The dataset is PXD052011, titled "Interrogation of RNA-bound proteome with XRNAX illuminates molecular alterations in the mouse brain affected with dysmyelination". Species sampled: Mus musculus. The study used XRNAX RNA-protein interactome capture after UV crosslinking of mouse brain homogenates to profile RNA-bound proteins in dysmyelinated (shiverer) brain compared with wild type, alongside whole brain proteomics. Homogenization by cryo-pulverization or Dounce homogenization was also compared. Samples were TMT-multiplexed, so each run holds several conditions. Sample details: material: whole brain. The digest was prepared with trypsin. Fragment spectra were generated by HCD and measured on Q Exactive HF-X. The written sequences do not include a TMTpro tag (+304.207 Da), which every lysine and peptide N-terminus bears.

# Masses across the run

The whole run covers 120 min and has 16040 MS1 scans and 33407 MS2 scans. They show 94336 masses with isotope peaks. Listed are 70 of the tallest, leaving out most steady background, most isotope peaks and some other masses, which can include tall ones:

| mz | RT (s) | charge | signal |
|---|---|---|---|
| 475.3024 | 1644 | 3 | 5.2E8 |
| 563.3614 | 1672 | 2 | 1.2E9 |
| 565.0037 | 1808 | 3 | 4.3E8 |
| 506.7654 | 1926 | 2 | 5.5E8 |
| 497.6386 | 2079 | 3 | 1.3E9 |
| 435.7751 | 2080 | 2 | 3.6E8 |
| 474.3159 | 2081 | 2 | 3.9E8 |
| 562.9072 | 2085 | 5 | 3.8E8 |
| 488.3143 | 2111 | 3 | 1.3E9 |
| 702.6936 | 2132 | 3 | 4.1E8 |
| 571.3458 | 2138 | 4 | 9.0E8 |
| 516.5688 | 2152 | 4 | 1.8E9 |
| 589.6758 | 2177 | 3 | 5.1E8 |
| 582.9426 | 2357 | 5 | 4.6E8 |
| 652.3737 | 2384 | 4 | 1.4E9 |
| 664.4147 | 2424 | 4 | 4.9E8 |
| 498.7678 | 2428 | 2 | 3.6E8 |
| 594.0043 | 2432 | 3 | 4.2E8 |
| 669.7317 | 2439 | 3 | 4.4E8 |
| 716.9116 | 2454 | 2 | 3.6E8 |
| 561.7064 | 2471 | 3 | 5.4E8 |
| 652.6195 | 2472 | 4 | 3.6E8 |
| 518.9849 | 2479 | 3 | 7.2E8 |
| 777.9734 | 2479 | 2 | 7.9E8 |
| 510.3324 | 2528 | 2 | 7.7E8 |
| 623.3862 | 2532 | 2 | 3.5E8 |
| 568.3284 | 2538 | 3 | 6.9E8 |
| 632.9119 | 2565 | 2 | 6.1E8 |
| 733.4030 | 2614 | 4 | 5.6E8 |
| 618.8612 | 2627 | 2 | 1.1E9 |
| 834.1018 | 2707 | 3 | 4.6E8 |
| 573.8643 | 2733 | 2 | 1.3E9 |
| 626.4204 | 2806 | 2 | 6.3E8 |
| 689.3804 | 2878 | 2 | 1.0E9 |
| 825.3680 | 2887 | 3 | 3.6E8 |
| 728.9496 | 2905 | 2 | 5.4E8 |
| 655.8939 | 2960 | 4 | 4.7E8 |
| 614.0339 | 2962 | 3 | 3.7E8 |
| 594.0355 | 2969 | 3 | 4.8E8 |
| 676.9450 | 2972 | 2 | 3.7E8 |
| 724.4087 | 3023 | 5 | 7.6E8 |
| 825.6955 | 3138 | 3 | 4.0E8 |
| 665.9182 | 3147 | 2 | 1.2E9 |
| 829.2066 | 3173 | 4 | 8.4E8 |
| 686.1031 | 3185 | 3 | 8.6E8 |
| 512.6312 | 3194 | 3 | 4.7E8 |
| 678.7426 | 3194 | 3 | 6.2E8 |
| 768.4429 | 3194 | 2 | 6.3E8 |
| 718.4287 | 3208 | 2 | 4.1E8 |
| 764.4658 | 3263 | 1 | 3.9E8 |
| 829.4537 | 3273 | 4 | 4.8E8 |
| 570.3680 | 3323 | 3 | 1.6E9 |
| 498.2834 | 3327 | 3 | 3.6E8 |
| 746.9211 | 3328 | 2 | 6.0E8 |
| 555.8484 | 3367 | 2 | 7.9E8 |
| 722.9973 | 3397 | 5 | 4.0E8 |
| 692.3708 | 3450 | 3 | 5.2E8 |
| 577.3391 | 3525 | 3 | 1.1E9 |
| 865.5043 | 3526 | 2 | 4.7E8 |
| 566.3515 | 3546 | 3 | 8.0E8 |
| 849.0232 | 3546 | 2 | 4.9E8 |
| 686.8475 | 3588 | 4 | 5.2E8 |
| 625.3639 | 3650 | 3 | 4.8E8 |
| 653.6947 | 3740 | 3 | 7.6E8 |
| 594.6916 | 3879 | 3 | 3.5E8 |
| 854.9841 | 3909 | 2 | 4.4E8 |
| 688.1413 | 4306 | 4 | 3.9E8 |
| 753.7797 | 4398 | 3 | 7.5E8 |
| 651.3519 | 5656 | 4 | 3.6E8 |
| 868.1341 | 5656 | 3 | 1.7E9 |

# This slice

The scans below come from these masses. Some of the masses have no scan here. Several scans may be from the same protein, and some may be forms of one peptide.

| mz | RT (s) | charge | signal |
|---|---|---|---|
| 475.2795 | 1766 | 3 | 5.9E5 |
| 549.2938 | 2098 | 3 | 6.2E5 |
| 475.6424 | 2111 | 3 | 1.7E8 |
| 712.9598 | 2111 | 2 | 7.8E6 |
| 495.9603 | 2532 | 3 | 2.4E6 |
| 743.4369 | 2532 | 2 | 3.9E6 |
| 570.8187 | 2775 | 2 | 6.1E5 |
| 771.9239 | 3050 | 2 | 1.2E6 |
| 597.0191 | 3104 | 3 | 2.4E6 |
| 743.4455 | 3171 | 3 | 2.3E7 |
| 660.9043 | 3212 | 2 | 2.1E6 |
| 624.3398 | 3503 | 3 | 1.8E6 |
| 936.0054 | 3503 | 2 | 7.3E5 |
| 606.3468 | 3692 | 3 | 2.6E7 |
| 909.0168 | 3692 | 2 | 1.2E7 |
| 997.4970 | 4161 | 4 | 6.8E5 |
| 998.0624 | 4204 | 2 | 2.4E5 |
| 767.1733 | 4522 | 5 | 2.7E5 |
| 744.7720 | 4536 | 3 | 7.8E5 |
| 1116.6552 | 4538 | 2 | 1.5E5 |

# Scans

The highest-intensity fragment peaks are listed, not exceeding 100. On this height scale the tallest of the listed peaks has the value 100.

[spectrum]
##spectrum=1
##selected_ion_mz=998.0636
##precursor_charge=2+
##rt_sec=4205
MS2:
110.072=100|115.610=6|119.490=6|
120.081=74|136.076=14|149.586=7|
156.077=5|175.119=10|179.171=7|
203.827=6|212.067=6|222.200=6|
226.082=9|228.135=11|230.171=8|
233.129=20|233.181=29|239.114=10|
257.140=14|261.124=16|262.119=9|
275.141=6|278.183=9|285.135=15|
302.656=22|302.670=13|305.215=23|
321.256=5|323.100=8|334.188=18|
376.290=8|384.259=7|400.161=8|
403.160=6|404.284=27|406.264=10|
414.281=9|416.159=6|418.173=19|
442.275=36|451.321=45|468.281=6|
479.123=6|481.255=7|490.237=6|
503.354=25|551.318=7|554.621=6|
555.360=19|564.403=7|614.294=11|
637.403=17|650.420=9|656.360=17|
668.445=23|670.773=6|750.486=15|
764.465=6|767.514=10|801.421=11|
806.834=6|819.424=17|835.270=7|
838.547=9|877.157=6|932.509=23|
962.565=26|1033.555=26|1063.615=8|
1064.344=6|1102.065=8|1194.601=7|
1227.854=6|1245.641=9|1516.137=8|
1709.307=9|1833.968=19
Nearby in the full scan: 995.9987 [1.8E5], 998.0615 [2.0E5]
Fragment assignments: 451.321: y1; 637.403: y2; 750.486: y3; 962.565: y5; 1063.615: y6; 406.264: b1; 656.360: b3; 819.424: b4; 932.509: b5; 1033.555: b6; 1245.641: b8; 551.318: b2-H2O; 801.421: b4-H2O; 136.076: imm. Y; 305.215: cleaved tag
Peptide: TYSYLTPDLWK
Reliability: 99%
Next best: n/a
Source protein: Small ribosomal subunit protein uS5 (Rps2, P25444)

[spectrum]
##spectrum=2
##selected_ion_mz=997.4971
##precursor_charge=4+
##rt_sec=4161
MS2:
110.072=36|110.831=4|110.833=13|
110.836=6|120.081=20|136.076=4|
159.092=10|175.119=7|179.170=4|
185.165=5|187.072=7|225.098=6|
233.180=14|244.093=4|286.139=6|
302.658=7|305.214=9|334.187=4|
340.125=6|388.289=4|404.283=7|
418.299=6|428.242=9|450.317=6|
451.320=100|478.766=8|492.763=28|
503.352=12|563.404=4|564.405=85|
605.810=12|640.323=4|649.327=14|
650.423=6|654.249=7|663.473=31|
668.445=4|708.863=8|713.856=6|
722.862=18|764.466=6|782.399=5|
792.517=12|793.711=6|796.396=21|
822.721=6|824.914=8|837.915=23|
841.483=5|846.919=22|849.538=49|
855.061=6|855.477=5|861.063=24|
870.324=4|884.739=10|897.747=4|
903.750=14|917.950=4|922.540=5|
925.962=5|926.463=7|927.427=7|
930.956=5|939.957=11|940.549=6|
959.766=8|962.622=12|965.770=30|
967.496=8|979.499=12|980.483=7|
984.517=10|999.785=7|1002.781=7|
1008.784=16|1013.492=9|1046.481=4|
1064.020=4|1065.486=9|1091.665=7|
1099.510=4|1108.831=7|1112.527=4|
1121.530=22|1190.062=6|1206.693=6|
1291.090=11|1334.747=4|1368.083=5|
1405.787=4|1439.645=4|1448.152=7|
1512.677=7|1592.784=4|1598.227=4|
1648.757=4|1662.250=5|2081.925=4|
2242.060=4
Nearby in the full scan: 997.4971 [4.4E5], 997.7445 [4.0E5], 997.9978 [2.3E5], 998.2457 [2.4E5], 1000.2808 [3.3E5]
Fragment assignments: 451.320: y1; 564.405: y2; 663.473: y3; 792.517: y4; 849.538: y5; 962.622: y6; 1091.665: y7; 1206.693: y8; 1334.747: y10; 1405.787: y11; 855.477: b4; 428.242: b4^2+; 984.517: b5; 492.763: b5^2+; 605.810: b7^2+; 649.327: b8^2+; 722.862: b9^2+; 796.396: b10^2+; 846.919: b11^2+; 939.957: b12^2+; 1013.492: b13^2+; 1064.020: b14^2+; 2242.060: b15; 1121.530: b15^2+; 1190.062: b16^2+; 793.711: b16^3+; 822.721: b17^3+; 1291.090: b18^2+; 861.063: b18^3+; 884.739: b19^3+; 903.750: b20^3+; 927.427: b21^3+; 1448.152: b22^2+; 965.770: b22^3+; 1512.677: b23^2+; 1008.784: b23^3+; 1046.481: b24^3+; 1065.486: b25^3+; 1662.250: b26^2+; 967.496: b5-NH3; 640.323: b8-H2O^2+; 713.856: b9-H2O^2+; 837.915: b11-H2O^2+; 930.956: b12-H2O^2+; 1112.527: b15-H2O^2+; 1439.645: b22-NH3^2+; 187.072: internal DA; 225.098: internal HS; 244.093: internal DAG; 286.139: internal GEV; 340.125: internal DHS; 110.072: imm. H; 120.081: imm. F; 159.092: imm. W; 305.214: cleaved tag
Peptide: RQHEEPESFFTWFTDHSDAGADELGEVIK via the M+1 peak
Reliability: 99%
Next best: n/a
Source protein: Protein SET (Set, Q9EQU5)

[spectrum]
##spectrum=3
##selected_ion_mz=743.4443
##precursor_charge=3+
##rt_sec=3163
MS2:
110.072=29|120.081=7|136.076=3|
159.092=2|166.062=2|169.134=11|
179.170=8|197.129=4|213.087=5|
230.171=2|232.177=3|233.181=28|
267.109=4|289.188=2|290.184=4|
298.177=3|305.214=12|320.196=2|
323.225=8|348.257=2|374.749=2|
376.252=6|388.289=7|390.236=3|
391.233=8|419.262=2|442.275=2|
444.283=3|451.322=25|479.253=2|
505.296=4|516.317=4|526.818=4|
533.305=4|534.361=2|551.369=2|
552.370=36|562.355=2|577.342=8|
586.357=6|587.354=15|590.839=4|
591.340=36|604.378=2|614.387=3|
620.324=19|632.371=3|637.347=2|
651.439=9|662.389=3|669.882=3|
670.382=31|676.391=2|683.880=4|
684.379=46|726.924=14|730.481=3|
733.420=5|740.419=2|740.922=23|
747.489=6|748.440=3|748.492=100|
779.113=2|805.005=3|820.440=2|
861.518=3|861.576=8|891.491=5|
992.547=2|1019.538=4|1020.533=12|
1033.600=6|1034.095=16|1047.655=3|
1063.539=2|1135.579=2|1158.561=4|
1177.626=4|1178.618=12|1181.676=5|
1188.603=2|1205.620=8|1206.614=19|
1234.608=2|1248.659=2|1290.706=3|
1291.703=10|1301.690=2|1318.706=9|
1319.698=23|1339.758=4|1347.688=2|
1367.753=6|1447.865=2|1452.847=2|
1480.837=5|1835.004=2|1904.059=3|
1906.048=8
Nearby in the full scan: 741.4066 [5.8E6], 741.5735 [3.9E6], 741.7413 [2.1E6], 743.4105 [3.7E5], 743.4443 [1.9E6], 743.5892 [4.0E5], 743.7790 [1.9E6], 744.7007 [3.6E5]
Fragment assignments: 451.322: y1; 552.370: y2; 651.439: y3; 748.492: y4; 374.749: y4^2+; 861.576: y5; 1047.655: y6; 805.005: y8^2+; 376.252: b1; 505.296: b2; 620.324: b3; 526.818: b4^2+; 1181.676: b5; 591.340: b5^2+; 1367.753: b6; 684.379: b6^2+; 1480.837: b7; 740.922: b7^2+; 534.361: y2-H2O; 730.481: y4-H2O; 348.257: a1; 1339.758: a6; 1452.847: a7; 169.134: internal PV-CO; 197.129: internal PV; 298.177: internal PVT; 562.355: internal KE; 861.518: internal KEWI; 159.092: imm. W; 305.214: cleaved tag
Peptide: AEDKEWIPVTK
Reliability: 99%
Next best: n/a
Source protein: Small ribosomal subunit protein uS5 (Rps2, P25444)

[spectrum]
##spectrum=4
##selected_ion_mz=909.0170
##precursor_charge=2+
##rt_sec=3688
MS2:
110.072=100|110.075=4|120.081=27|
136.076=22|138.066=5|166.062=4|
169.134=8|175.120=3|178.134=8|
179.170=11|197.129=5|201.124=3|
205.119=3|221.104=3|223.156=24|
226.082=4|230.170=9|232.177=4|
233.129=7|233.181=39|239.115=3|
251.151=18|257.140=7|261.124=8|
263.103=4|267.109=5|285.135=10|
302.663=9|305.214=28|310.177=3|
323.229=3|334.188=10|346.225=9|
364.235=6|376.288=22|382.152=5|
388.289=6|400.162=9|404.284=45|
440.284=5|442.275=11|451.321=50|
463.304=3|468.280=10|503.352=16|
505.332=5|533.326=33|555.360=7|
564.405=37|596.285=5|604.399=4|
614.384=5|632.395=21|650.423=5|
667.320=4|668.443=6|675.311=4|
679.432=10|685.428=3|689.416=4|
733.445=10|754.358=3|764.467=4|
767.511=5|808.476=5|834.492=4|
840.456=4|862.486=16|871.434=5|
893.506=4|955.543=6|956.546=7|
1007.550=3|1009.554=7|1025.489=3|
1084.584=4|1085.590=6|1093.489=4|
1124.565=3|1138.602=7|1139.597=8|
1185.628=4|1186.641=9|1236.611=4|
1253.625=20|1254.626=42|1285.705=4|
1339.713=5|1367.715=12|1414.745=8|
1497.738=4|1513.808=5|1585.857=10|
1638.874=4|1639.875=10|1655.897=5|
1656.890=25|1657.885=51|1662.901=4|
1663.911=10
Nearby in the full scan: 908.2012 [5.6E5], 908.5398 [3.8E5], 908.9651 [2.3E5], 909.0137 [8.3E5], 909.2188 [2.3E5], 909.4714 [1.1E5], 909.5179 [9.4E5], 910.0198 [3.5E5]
Fragment assignments: 451.321: y1; 564.405: y2; 679.432: y3; 808.476: y4; 955.543: y5; 1084.584: y6; 1185.628: y7; 404.284: b1; 533.326: b2; 632.395: b3; 733.445: b4; 862.486: b5; 1009.554: b6; 1138.602: b7; 1253.625: b8; 614.384: b3-H2O; 376.288: a1; 505.332: a2; 604.399: a3; 834.492: a5; 120.081: imm. F; 305.214: cleaved tag; 1139.597: b7 iso1
Peptide: VEVTEFEDIK
Reliability: 99%
Next best: n/a
Source protein: Protein SET (Set, Q9EQU5)

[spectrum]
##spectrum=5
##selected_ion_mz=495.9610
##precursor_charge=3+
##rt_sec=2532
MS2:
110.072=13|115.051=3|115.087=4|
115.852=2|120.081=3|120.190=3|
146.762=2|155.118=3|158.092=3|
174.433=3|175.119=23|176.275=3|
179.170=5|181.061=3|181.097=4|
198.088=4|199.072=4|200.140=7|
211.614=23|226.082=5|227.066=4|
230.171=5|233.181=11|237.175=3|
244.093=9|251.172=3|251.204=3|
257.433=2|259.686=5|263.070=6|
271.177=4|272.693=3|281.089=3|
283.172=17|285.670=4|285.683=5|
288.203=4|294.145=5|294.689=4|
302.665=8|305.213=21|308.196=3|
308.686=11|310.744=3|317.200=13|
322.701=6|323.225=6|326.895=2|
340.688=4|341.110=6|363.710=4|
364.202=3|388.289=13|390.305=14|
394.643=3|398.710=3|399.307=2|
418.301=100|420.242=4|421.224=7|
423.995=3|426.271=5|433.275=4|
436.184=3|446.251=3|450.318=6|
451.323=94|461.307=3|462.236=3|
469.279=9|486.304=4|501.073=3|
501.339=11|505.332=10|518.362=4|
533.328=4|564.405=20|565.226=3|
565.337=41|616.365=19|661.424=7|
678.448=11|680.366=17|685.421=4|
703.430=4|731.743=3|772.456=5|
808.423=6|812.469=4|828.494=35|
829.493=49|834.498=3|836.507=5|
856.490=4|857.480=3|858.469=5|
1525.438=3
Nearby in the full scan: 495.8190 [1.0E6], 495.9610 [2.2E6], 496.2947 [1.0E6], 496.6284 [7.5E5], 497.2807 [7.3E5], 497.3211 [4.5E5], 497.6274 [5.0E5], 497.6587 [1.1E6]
Fragment assignments: 451.323: y1; 564.405: y2; 678.448: y3; 418.301: b1; 565.337: b2; 680.366: b3; 808.423: b4; 661.424: y3-NH3; 501.339: b2-CH4SO; 616.365: b3-CH4SO; 858.469: b5-CH4SO; 390.305: a1; 305.213: cleaved tag
Peptide: LM[+15.9949]DQNLK
Reliability: 99%
Next best: n/a
Source protein: Isoform 2 of Tropomyosin alpha-3 chain (Tpm3, P21107-2) (or a close relative)

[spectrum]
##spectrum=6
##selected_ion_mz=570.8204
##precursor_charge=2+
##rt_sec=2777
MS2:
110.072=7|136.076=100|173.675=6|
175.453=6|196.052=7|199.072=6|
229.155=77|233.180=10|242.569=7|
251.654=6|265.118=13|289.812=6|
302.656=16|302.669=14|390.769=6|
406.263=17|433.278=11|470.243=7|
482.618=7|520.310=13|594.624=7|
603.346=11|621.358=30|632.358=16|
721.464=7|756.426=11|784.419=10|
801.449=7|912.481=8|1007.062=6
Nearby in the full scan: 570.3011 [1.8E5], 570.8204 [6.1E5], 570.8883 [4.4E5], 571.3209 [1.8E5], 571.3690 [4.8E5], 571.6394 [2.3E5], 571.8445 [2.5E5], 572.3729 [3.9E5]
Fragment assignments: 229.155: y2; 433.278: b1; 520.310: b2; 621.358: b3; 784.419: b4; 912.481: b5; 603.346: b3-H2O; 756.426: a4; 265.118: internal TY; 136.076: imm. Y
Peptide: QSTYQPL
Reliability: 90%
Next best: n/a
Source protein: Macrosialin (Cd68, P31996)

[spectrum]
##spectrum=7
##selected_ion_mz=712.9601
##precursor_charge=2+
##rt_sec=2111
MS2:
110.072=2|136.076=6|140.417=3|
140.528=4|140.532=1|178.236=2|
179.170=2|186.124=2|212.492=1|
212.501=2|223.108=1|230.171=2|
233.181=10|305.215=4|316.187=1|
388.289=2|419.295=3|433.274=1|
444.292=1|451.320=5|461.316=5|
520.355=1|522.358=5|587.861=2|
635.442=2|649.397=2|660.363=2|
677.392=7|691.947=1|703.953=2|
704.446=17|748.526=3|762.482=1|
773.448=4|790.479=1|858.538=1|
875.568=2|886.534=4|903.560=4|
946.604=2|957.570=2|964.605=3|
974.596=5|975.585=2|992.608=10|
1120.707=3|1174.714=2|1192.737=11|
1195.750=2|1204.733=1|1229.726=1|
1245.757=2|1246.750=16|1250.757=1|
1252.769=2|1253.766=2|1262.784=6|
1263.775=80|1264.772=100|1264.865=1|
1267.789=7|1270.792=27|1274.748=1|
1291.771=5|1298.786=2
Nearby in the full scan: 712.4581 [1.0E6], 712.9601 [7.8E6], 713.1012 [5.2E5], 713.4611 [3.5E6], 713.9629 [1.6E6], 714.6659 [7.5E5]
Fragment assignments: 451.320: y1; 522.358: y2; 635.442: y3; 748.526: y4; 964.605: y6; 461.316: b1; 677.392: b3; 790.479: b4; 903.560: b5; 974.596: b6; 660.363: b3-NH3; 773.448: b4-NH3; 886.534: b5-NH3; 957.570: b6-NH3; 520.355: a2; 649.397: a3; 762.482: a4; 875.568: a5; 946.604: a6; 703.953: p-H2O^2+; 704.446: p-NH3^2+; 305.215: cleaved tag
Peptide: RSELIAK
Reliability: 98%
Next best: n/a
Source protein: Protein SET (Set, Q9EQU5)

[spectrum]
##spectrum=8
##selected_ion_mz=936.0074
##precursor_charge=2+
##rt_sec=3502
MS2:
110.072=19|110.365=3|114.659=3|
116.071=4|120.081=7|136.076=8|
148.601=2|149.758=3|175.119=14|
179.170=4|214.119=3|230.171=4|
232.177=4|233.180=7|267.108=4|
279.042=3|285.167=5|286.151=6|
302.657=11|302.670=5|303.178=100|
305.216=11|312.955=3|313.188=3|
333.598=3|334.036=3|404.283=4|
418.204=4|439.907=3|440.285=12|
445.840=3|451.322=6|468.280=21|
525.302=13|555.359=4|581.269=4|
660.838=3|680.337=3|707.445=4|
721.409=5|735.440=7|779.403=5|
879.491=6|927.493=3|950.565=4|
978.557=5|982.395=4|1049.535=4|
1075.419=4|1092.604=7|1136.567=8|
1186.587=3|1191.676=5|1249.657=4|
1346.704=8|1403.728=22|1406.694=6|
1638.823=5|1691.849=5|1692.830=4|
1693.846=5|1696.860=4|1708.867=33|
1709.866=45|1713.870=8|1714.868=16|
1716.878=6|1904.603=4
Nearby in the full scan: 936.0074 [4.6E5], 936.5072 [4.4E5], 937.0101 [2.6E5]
Fragment assignments: 175.119: y1; 303.178: y2; 418.204: y3; 581.269: y4; 680.337: y5; 779.403: y6; 1049.535: y9; 1136.567: y10; 1249.657: y11; 1346.704: y12; 1403.728: y13; 468.280: b1; 525.302: b2; 735.440: b4; 879.491: b6; 978.557: b7; 1092.604: b8; 1191.676: b9; 285.167: y2-H2O; 286.151: y2-NH3; 440.285: a1; 707.445: a4; 950.565: a7; 927.493: p-NH3^2+; 214.119: internal VN; 313.188: internal VNV; 136.076: imm. Y; 305.216: cleaved tag
Peptide: YGPLSGVNVVYDQR
Reliability: 99%
Next best: n/a
Source protein: Transformer-2 protein homolog alpha (Tra2a, Q6PFR5)

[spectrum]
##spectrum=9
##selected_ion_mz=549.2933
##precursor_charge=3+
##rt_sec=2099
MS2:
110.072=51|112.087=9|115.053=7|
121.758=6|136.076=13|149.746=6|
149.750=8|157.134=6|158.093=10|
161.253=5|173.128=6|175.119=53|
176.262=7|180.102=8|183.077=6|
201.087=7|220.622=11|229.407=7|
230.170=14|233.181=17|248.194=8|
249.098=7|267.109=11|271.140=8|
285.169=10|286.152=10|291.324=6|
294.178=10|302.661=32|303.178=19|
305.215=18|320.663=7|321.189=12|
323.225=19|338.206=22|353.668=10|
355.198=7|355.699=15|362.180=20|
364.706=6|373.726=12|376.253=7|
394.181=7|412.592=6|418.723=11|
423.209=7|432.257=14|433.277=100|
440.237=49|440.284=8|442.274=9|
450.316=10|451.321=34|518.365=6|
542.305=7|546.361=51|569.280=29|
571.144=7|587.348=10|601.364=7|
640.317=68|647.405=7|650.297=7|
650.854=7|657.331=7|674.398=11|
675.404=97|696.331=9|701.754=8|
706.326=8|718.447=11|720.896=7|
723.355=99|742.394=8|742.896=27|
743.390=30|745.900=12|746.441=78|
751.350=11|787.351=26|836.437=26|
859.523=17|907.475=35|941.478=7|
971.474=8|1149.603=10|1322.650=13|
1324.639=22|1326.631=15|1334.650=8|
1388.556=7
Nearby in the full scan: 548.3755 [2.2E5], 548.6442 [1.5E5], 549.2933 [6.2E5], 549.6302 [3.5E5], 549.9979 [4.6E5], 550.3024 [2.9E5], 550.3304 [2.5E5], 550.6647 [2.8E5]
Fragment assignments: 175.119: y1; 303.178: y2; 440.237: y3; 220.622: y3^2+; 569.280: y4; 640.317: y5; 320.663: y5^2+; 787.351: y6; 394.181: y6^2+; 971.474: y8; 433.277: b1; 546.361: b2; 675.404: b3; 746.441: b4; 859.523: b5; 158.093: y1-NH3; 285.169: y2-H2O; 286.152: y2-NH3; 423.209: y3-NH3; 723.355: y6-CH4SO; 362.180: y6-CH4SO^2+; 836.437: y7-CH4SO; 907.475: y8-CH4SO; 1149.603: y10-CH4SO; 518.365: a2; 647.405: a3; 718.447: a4; 183.077: internal EA-H2O; 201.087: internal EA; 249.098: internal EH-H2O; 267.109: internal EH; 110.072: imm. H; 112.087: imm. R-NH3; 305.215: cleaved tag
Peptide: QLEALM[+15.9949]AEHQR
Reliability: 99%
Next best: n/a
Source protein: Pericentriolar material 1 protein (Pcm1, Q9R0L6)

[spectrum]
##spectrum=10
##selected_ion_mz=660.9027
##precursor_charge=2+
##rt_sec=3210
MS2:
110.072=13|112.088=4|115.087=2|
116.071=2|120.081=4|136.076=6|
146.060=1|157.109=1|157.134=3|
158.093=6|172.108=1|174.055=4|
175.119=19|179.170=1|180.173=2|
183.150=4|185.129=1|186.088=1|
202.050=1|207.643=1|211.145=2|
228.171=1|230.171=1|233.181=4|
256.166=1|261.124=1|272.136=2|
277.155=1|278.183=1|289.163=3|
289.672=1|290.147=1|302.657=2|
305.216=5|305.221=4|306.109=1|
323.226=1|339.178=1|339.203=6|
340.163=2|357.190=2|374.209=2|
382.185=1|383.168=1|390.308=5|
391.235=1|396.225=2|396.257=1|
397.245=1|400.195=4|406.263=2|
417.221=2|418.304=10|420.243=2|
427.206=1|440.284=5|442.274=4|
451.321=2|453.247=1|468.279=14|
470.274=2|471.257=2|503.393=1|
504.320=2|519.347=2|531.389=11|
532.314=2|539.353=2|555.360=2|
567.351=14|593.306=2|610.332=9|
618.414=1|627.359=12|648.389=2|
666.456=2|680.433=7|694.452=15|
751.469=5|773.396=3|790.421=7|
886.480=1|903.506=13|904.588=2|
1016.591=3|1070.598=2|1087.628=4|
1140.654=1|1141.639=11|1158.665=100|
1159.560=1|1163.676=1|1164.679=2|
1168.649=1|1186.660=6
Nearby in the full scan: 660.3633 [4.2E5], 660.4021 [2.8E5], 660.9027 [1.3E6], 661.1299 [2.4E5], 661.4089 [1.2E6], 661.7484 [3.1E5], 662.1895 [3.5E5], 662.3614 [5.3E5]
Fragment assignments: 175.119: y1; 289.163: y3; 417.221: y4; 627.359: y6; 790.421: y7; 903.506: y8; 418.304: b1; 531.389: b2; 694.452: b3; 904.588: b5; 157.109: y1-H2O; 158.093: y1-NH3; 272.136: y3-NH3; 400.195: y4-NH3; 610.332: y6-NH3; 773.396: y7-NH3; 886.480: y8-NH3; 390.308: a1; 503.393: a2; 666.456: a3; 339.203: internal PIQ; 374.209: internal LYP; 396.225: internal PIQG; 453.247: internal PIQGG; 112.088: imm. R-NH3; 136.076: imm. Y; 305.216: cleaved tag
Peptide: ILYPIQGGR
Reliability: 99%
Next best: n/a
Source protein: Macrosialin (Cd68, P31996)

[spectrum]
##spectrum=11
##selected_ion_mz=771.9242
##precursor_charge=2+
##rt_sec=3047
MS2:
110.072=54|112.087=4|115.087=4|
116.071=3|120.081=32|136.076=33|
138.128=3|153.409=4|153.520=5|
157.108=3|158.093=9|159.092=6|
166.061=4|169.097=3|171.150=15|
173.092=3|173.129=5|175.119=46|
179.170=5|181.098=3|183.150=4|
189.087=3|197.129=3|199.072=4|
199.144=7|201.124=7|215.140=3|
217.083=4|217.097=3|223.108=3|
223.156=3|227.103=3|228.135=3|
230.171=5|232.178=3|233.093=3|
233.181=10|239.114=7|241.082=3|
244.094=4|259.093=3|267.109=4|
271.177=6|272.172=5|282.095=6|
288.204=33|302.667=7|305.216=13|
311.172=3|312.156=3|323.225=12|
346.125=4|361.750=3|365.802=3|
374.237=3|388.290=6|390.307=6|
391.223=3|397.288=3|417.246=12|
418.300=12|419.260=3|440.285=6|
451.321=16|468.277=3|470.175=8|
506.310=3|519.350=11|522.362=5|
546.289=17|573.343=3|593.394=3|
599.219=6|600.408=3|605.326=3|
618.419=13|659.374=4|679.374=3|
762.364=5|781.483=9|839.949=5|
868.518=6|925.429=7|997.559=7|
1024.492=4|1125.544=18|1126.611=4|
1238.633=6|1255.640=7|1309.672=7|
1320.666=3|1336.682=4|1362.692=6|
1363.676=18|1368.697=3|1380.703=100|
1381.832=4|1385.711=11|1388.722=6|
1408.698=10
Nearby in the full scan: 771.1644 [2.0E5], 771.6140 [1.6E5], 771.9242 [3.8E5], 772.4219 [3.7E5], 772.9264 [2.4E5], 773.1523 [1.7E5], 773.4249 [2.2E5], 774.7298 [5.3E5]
Fragment assignments: 175.119: y1; 288.204: y2; 417.246: y3; 546.289: y4; 762.364: y6; 925.429: y7; 1024.492: y8; 1125.544: y9; 418.300: b1; 519.350: b2; 618.419: b3; 781.483: b4; 868.518: b5; 997.559: b6; 1126.611: b7; 1255.640: b8; 157.108: y1-H2O; 158.093: y1-NH3; 271.177: y2-NH3; 600.408: b3-H2O; 390.307: a1; 346.125: internal SEE; 112.087: imm. R-NH3; 136.076: imm. Y; 305.216: cleaved tag
Peptide: LTVYSEEELR
Reliability: 99%
Next best: n/a
Source protein: Pericentriolar material 1 protein (Pcm1, Q9R0L6)

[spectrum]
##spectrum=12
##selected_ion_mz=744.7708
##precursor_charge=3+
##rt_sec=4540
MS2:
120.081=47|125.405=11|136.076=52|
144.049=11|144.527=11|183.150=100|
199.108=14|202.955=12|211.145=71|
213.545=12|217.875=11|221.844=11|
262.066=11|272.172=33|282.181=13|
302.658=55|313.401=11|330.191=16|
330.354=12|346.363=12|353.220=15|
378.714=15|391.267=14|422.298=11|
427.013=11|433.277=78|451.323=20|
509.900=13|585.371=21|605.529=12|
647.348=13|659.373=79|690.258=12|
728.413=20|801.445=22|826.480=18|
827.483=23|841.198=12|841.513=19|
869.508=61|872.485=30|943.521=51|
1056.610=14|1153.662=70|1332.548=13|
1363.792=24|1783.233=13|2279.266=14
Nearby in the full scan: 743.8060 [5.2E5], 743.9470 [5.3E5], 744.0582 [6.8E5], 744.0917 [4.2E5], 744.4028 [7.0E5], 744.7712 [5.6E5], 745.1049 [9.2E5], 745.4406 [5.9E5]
Fragment assignments: 272.172: y2; 585.371: y5; 801.445: y7; 872.485: y8; 943.521: y9; 1056.610: y10; 1153.662: y11; 1363.792: y13; 433.277: b1; 659.373: b3; 869.508: b5; 841.513: a5; 282.181: internal PLA; 353.220: internal PLAA
Peptide: QPEPLPLPLAASETLVPR
Reliability: 99%
Next best: n/a
Source protein: Pericentriolar material 1 protein (Pcm1, Q9R0L6)

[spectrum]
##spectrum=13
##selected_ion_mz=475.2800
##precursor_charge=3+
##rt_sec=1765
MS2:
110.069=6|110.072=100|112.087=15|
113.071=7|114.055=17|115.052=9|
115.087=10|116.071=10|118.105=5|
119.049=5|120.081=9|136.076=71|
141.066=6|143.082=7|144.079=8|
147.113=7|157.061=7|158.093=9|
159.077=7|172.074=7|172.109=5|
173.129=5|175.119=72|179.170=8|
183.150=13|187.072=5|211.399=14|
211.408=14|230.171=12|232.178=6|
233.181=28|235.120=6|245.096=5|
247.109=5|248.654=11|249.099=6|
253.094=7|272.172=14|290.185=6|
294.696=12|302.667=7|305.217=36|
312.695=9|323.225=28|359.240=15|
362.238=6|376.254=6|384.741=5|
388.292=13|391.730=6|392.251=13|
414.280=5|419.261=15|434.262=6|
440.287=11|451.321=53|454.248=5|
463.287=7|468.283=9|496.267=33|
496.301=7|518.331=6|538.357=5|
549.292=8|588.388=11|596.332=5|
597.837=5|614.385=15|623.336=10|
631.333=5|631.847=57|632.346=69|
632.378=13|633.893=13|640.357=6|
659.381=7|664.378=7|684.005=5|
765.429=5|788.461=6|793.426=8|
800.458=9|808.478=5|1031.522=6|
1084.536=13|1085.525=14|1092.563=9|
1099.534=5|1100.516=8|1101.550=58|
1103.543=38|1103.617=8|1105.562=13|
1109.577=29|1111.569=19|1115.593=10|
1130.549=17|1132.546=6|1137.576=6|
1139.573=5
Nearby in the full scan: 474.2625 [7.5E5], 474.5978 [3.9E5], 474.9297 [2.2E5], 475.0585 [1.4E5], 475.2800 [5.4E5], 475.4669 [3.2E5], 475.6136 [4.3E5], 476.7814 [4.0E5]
Fragment assignments: none
Peptide: none found

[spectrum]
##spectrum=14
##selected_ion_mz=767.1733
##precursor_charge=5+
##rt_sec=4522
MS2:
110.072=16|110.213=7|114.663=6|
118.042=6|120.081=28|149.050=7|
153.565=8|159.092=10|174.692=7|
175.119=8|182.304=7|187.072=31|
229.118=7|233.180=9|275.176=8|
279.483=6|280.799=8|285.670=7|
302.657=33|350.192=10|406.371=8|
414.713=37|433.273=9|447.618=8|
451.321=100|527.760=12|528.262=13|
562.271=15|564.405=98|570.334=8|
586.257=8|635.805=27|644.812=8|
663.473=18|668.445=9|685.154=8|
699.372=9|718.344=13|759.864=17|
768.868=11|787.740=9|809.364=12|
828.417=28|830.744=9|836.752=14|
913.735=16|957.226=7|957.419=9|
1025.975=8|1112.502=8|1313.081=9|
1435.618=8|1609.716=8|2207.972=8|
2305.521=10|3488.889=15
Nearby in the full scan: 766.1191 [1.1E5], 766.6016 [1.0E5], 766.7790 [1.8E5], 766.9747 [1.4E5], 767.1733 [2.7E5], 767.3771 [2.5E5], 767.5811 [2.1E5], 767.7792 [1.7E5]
Fragment assignments: 451.321: y1; 564.405: y2; 663.473: y3; 433.273: b1; 570.334: b2; 285.670: b2^2+; 699.372: b3; 350.192: b3^2+; 828.417: b4; 414.713: b4^2+; 527.760: b6^2+; 644.812: b8^2+; 718.344: b9^2+; 768.868: b10^2+; 913.735: b21^3+; 562.271: b7-H2O^2+; 635.805: b8-H2O^2+; 759.864: b10-H2O^2+; 187.072: internal DA; 229.118: internal EV; 110.072: imm. H; 120.081: imm. F; 159.092: imm. W; 528.262: b6^2+ iso1
Peptide: QHEEPESFFTWFTDHSDAGADELGEVIK via the M+2 peak
Reliability: 90%
Next best: n/a
Source protein: Protein SET (Set, Q9EQU5)

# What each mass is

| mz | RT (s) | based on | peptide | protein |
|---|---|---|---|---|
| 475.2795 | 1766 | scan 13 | unlabelled | - |
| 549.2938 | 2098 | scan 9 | QLEALM[+15.9949]AEHQR | Pcm1 |
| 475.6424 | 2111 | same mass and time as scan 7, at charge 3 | RSELIAK | Set |
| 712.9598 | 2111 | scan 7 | RSELIAK | Set |
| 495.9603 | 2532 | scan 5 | LM[+15.9949]DQNLK | Tpm3 (or a close relative) |
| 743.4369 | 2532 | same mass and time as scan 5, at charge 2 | LM[+15.9949]DQNLK | Tpm3 (or a close relative) |
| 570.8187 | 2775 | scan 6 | QSTYQPL | Cd68 |
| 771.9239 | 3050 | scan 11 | LTVYSEEELR | Pcm1 |
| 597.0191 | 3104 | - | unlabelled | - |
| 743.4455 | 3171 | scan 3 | AEDKEWIPVTK | Rps2 |
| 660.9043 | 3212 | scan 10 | ILYPIQGGR | Cd68 |
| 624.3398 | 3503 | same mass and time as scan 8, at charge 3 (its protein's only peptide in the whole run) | YGPLSGVNVVYDQR | Tra2a (rests on one peptide) |
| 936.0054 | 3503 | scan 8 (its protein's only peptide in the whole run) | YGPLSGVNVVYDQR | Tra2a (rests on one peptide) |
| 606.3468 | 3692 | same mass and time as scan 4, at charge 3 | VEVTEFEDIK | Set |
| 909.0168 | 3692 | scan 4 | VEVTEFEDIK | Set |
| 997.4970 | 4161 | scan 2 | RQHEEPESFFTWFTDHSDAGADELGEVIK via the M+1 peak | Set |
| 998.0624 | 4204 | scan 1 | TYSYLTPDLWK | Rps2 |
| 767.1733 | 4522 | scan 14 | QHEEPESFFTWFTDHSDAGADELGEVIK via the M+2 peak | Set |
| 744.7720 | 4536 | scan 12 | QPEPLPLPLAASETLVPR | Pcm1 |
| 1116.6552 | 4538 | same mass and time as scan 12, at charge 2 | QPEPLPLPLAASETLVPR | Pcm1 |

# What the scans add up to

- Scans 1 and 3: 2 peptides of Small ribosomal subunit protein uS5 (Rps2, P25444). These scans cover residues 55-65 and 247-257 of its 293 residues.
- Scans 2, 4, 7 and 14: 4 peptides of Protein SET (Set, Q9EQU5). These scans cover residues 83-89, 122-131 and 193-221 of its 289 residues.
- Scans 6 and 10: 2 peptides of Macrosialin (Cd68, P31996). These scans cover residues 150-158 and 320-326 of its 326 residues.
- Scans 9, 11 and 12: 3 peptides of Pericentriolar material 1 protein (Pcm1, Q9R0L6). These scans cover residues 840-850, 1901-1918 and 1974-1983 of its 2025 residues.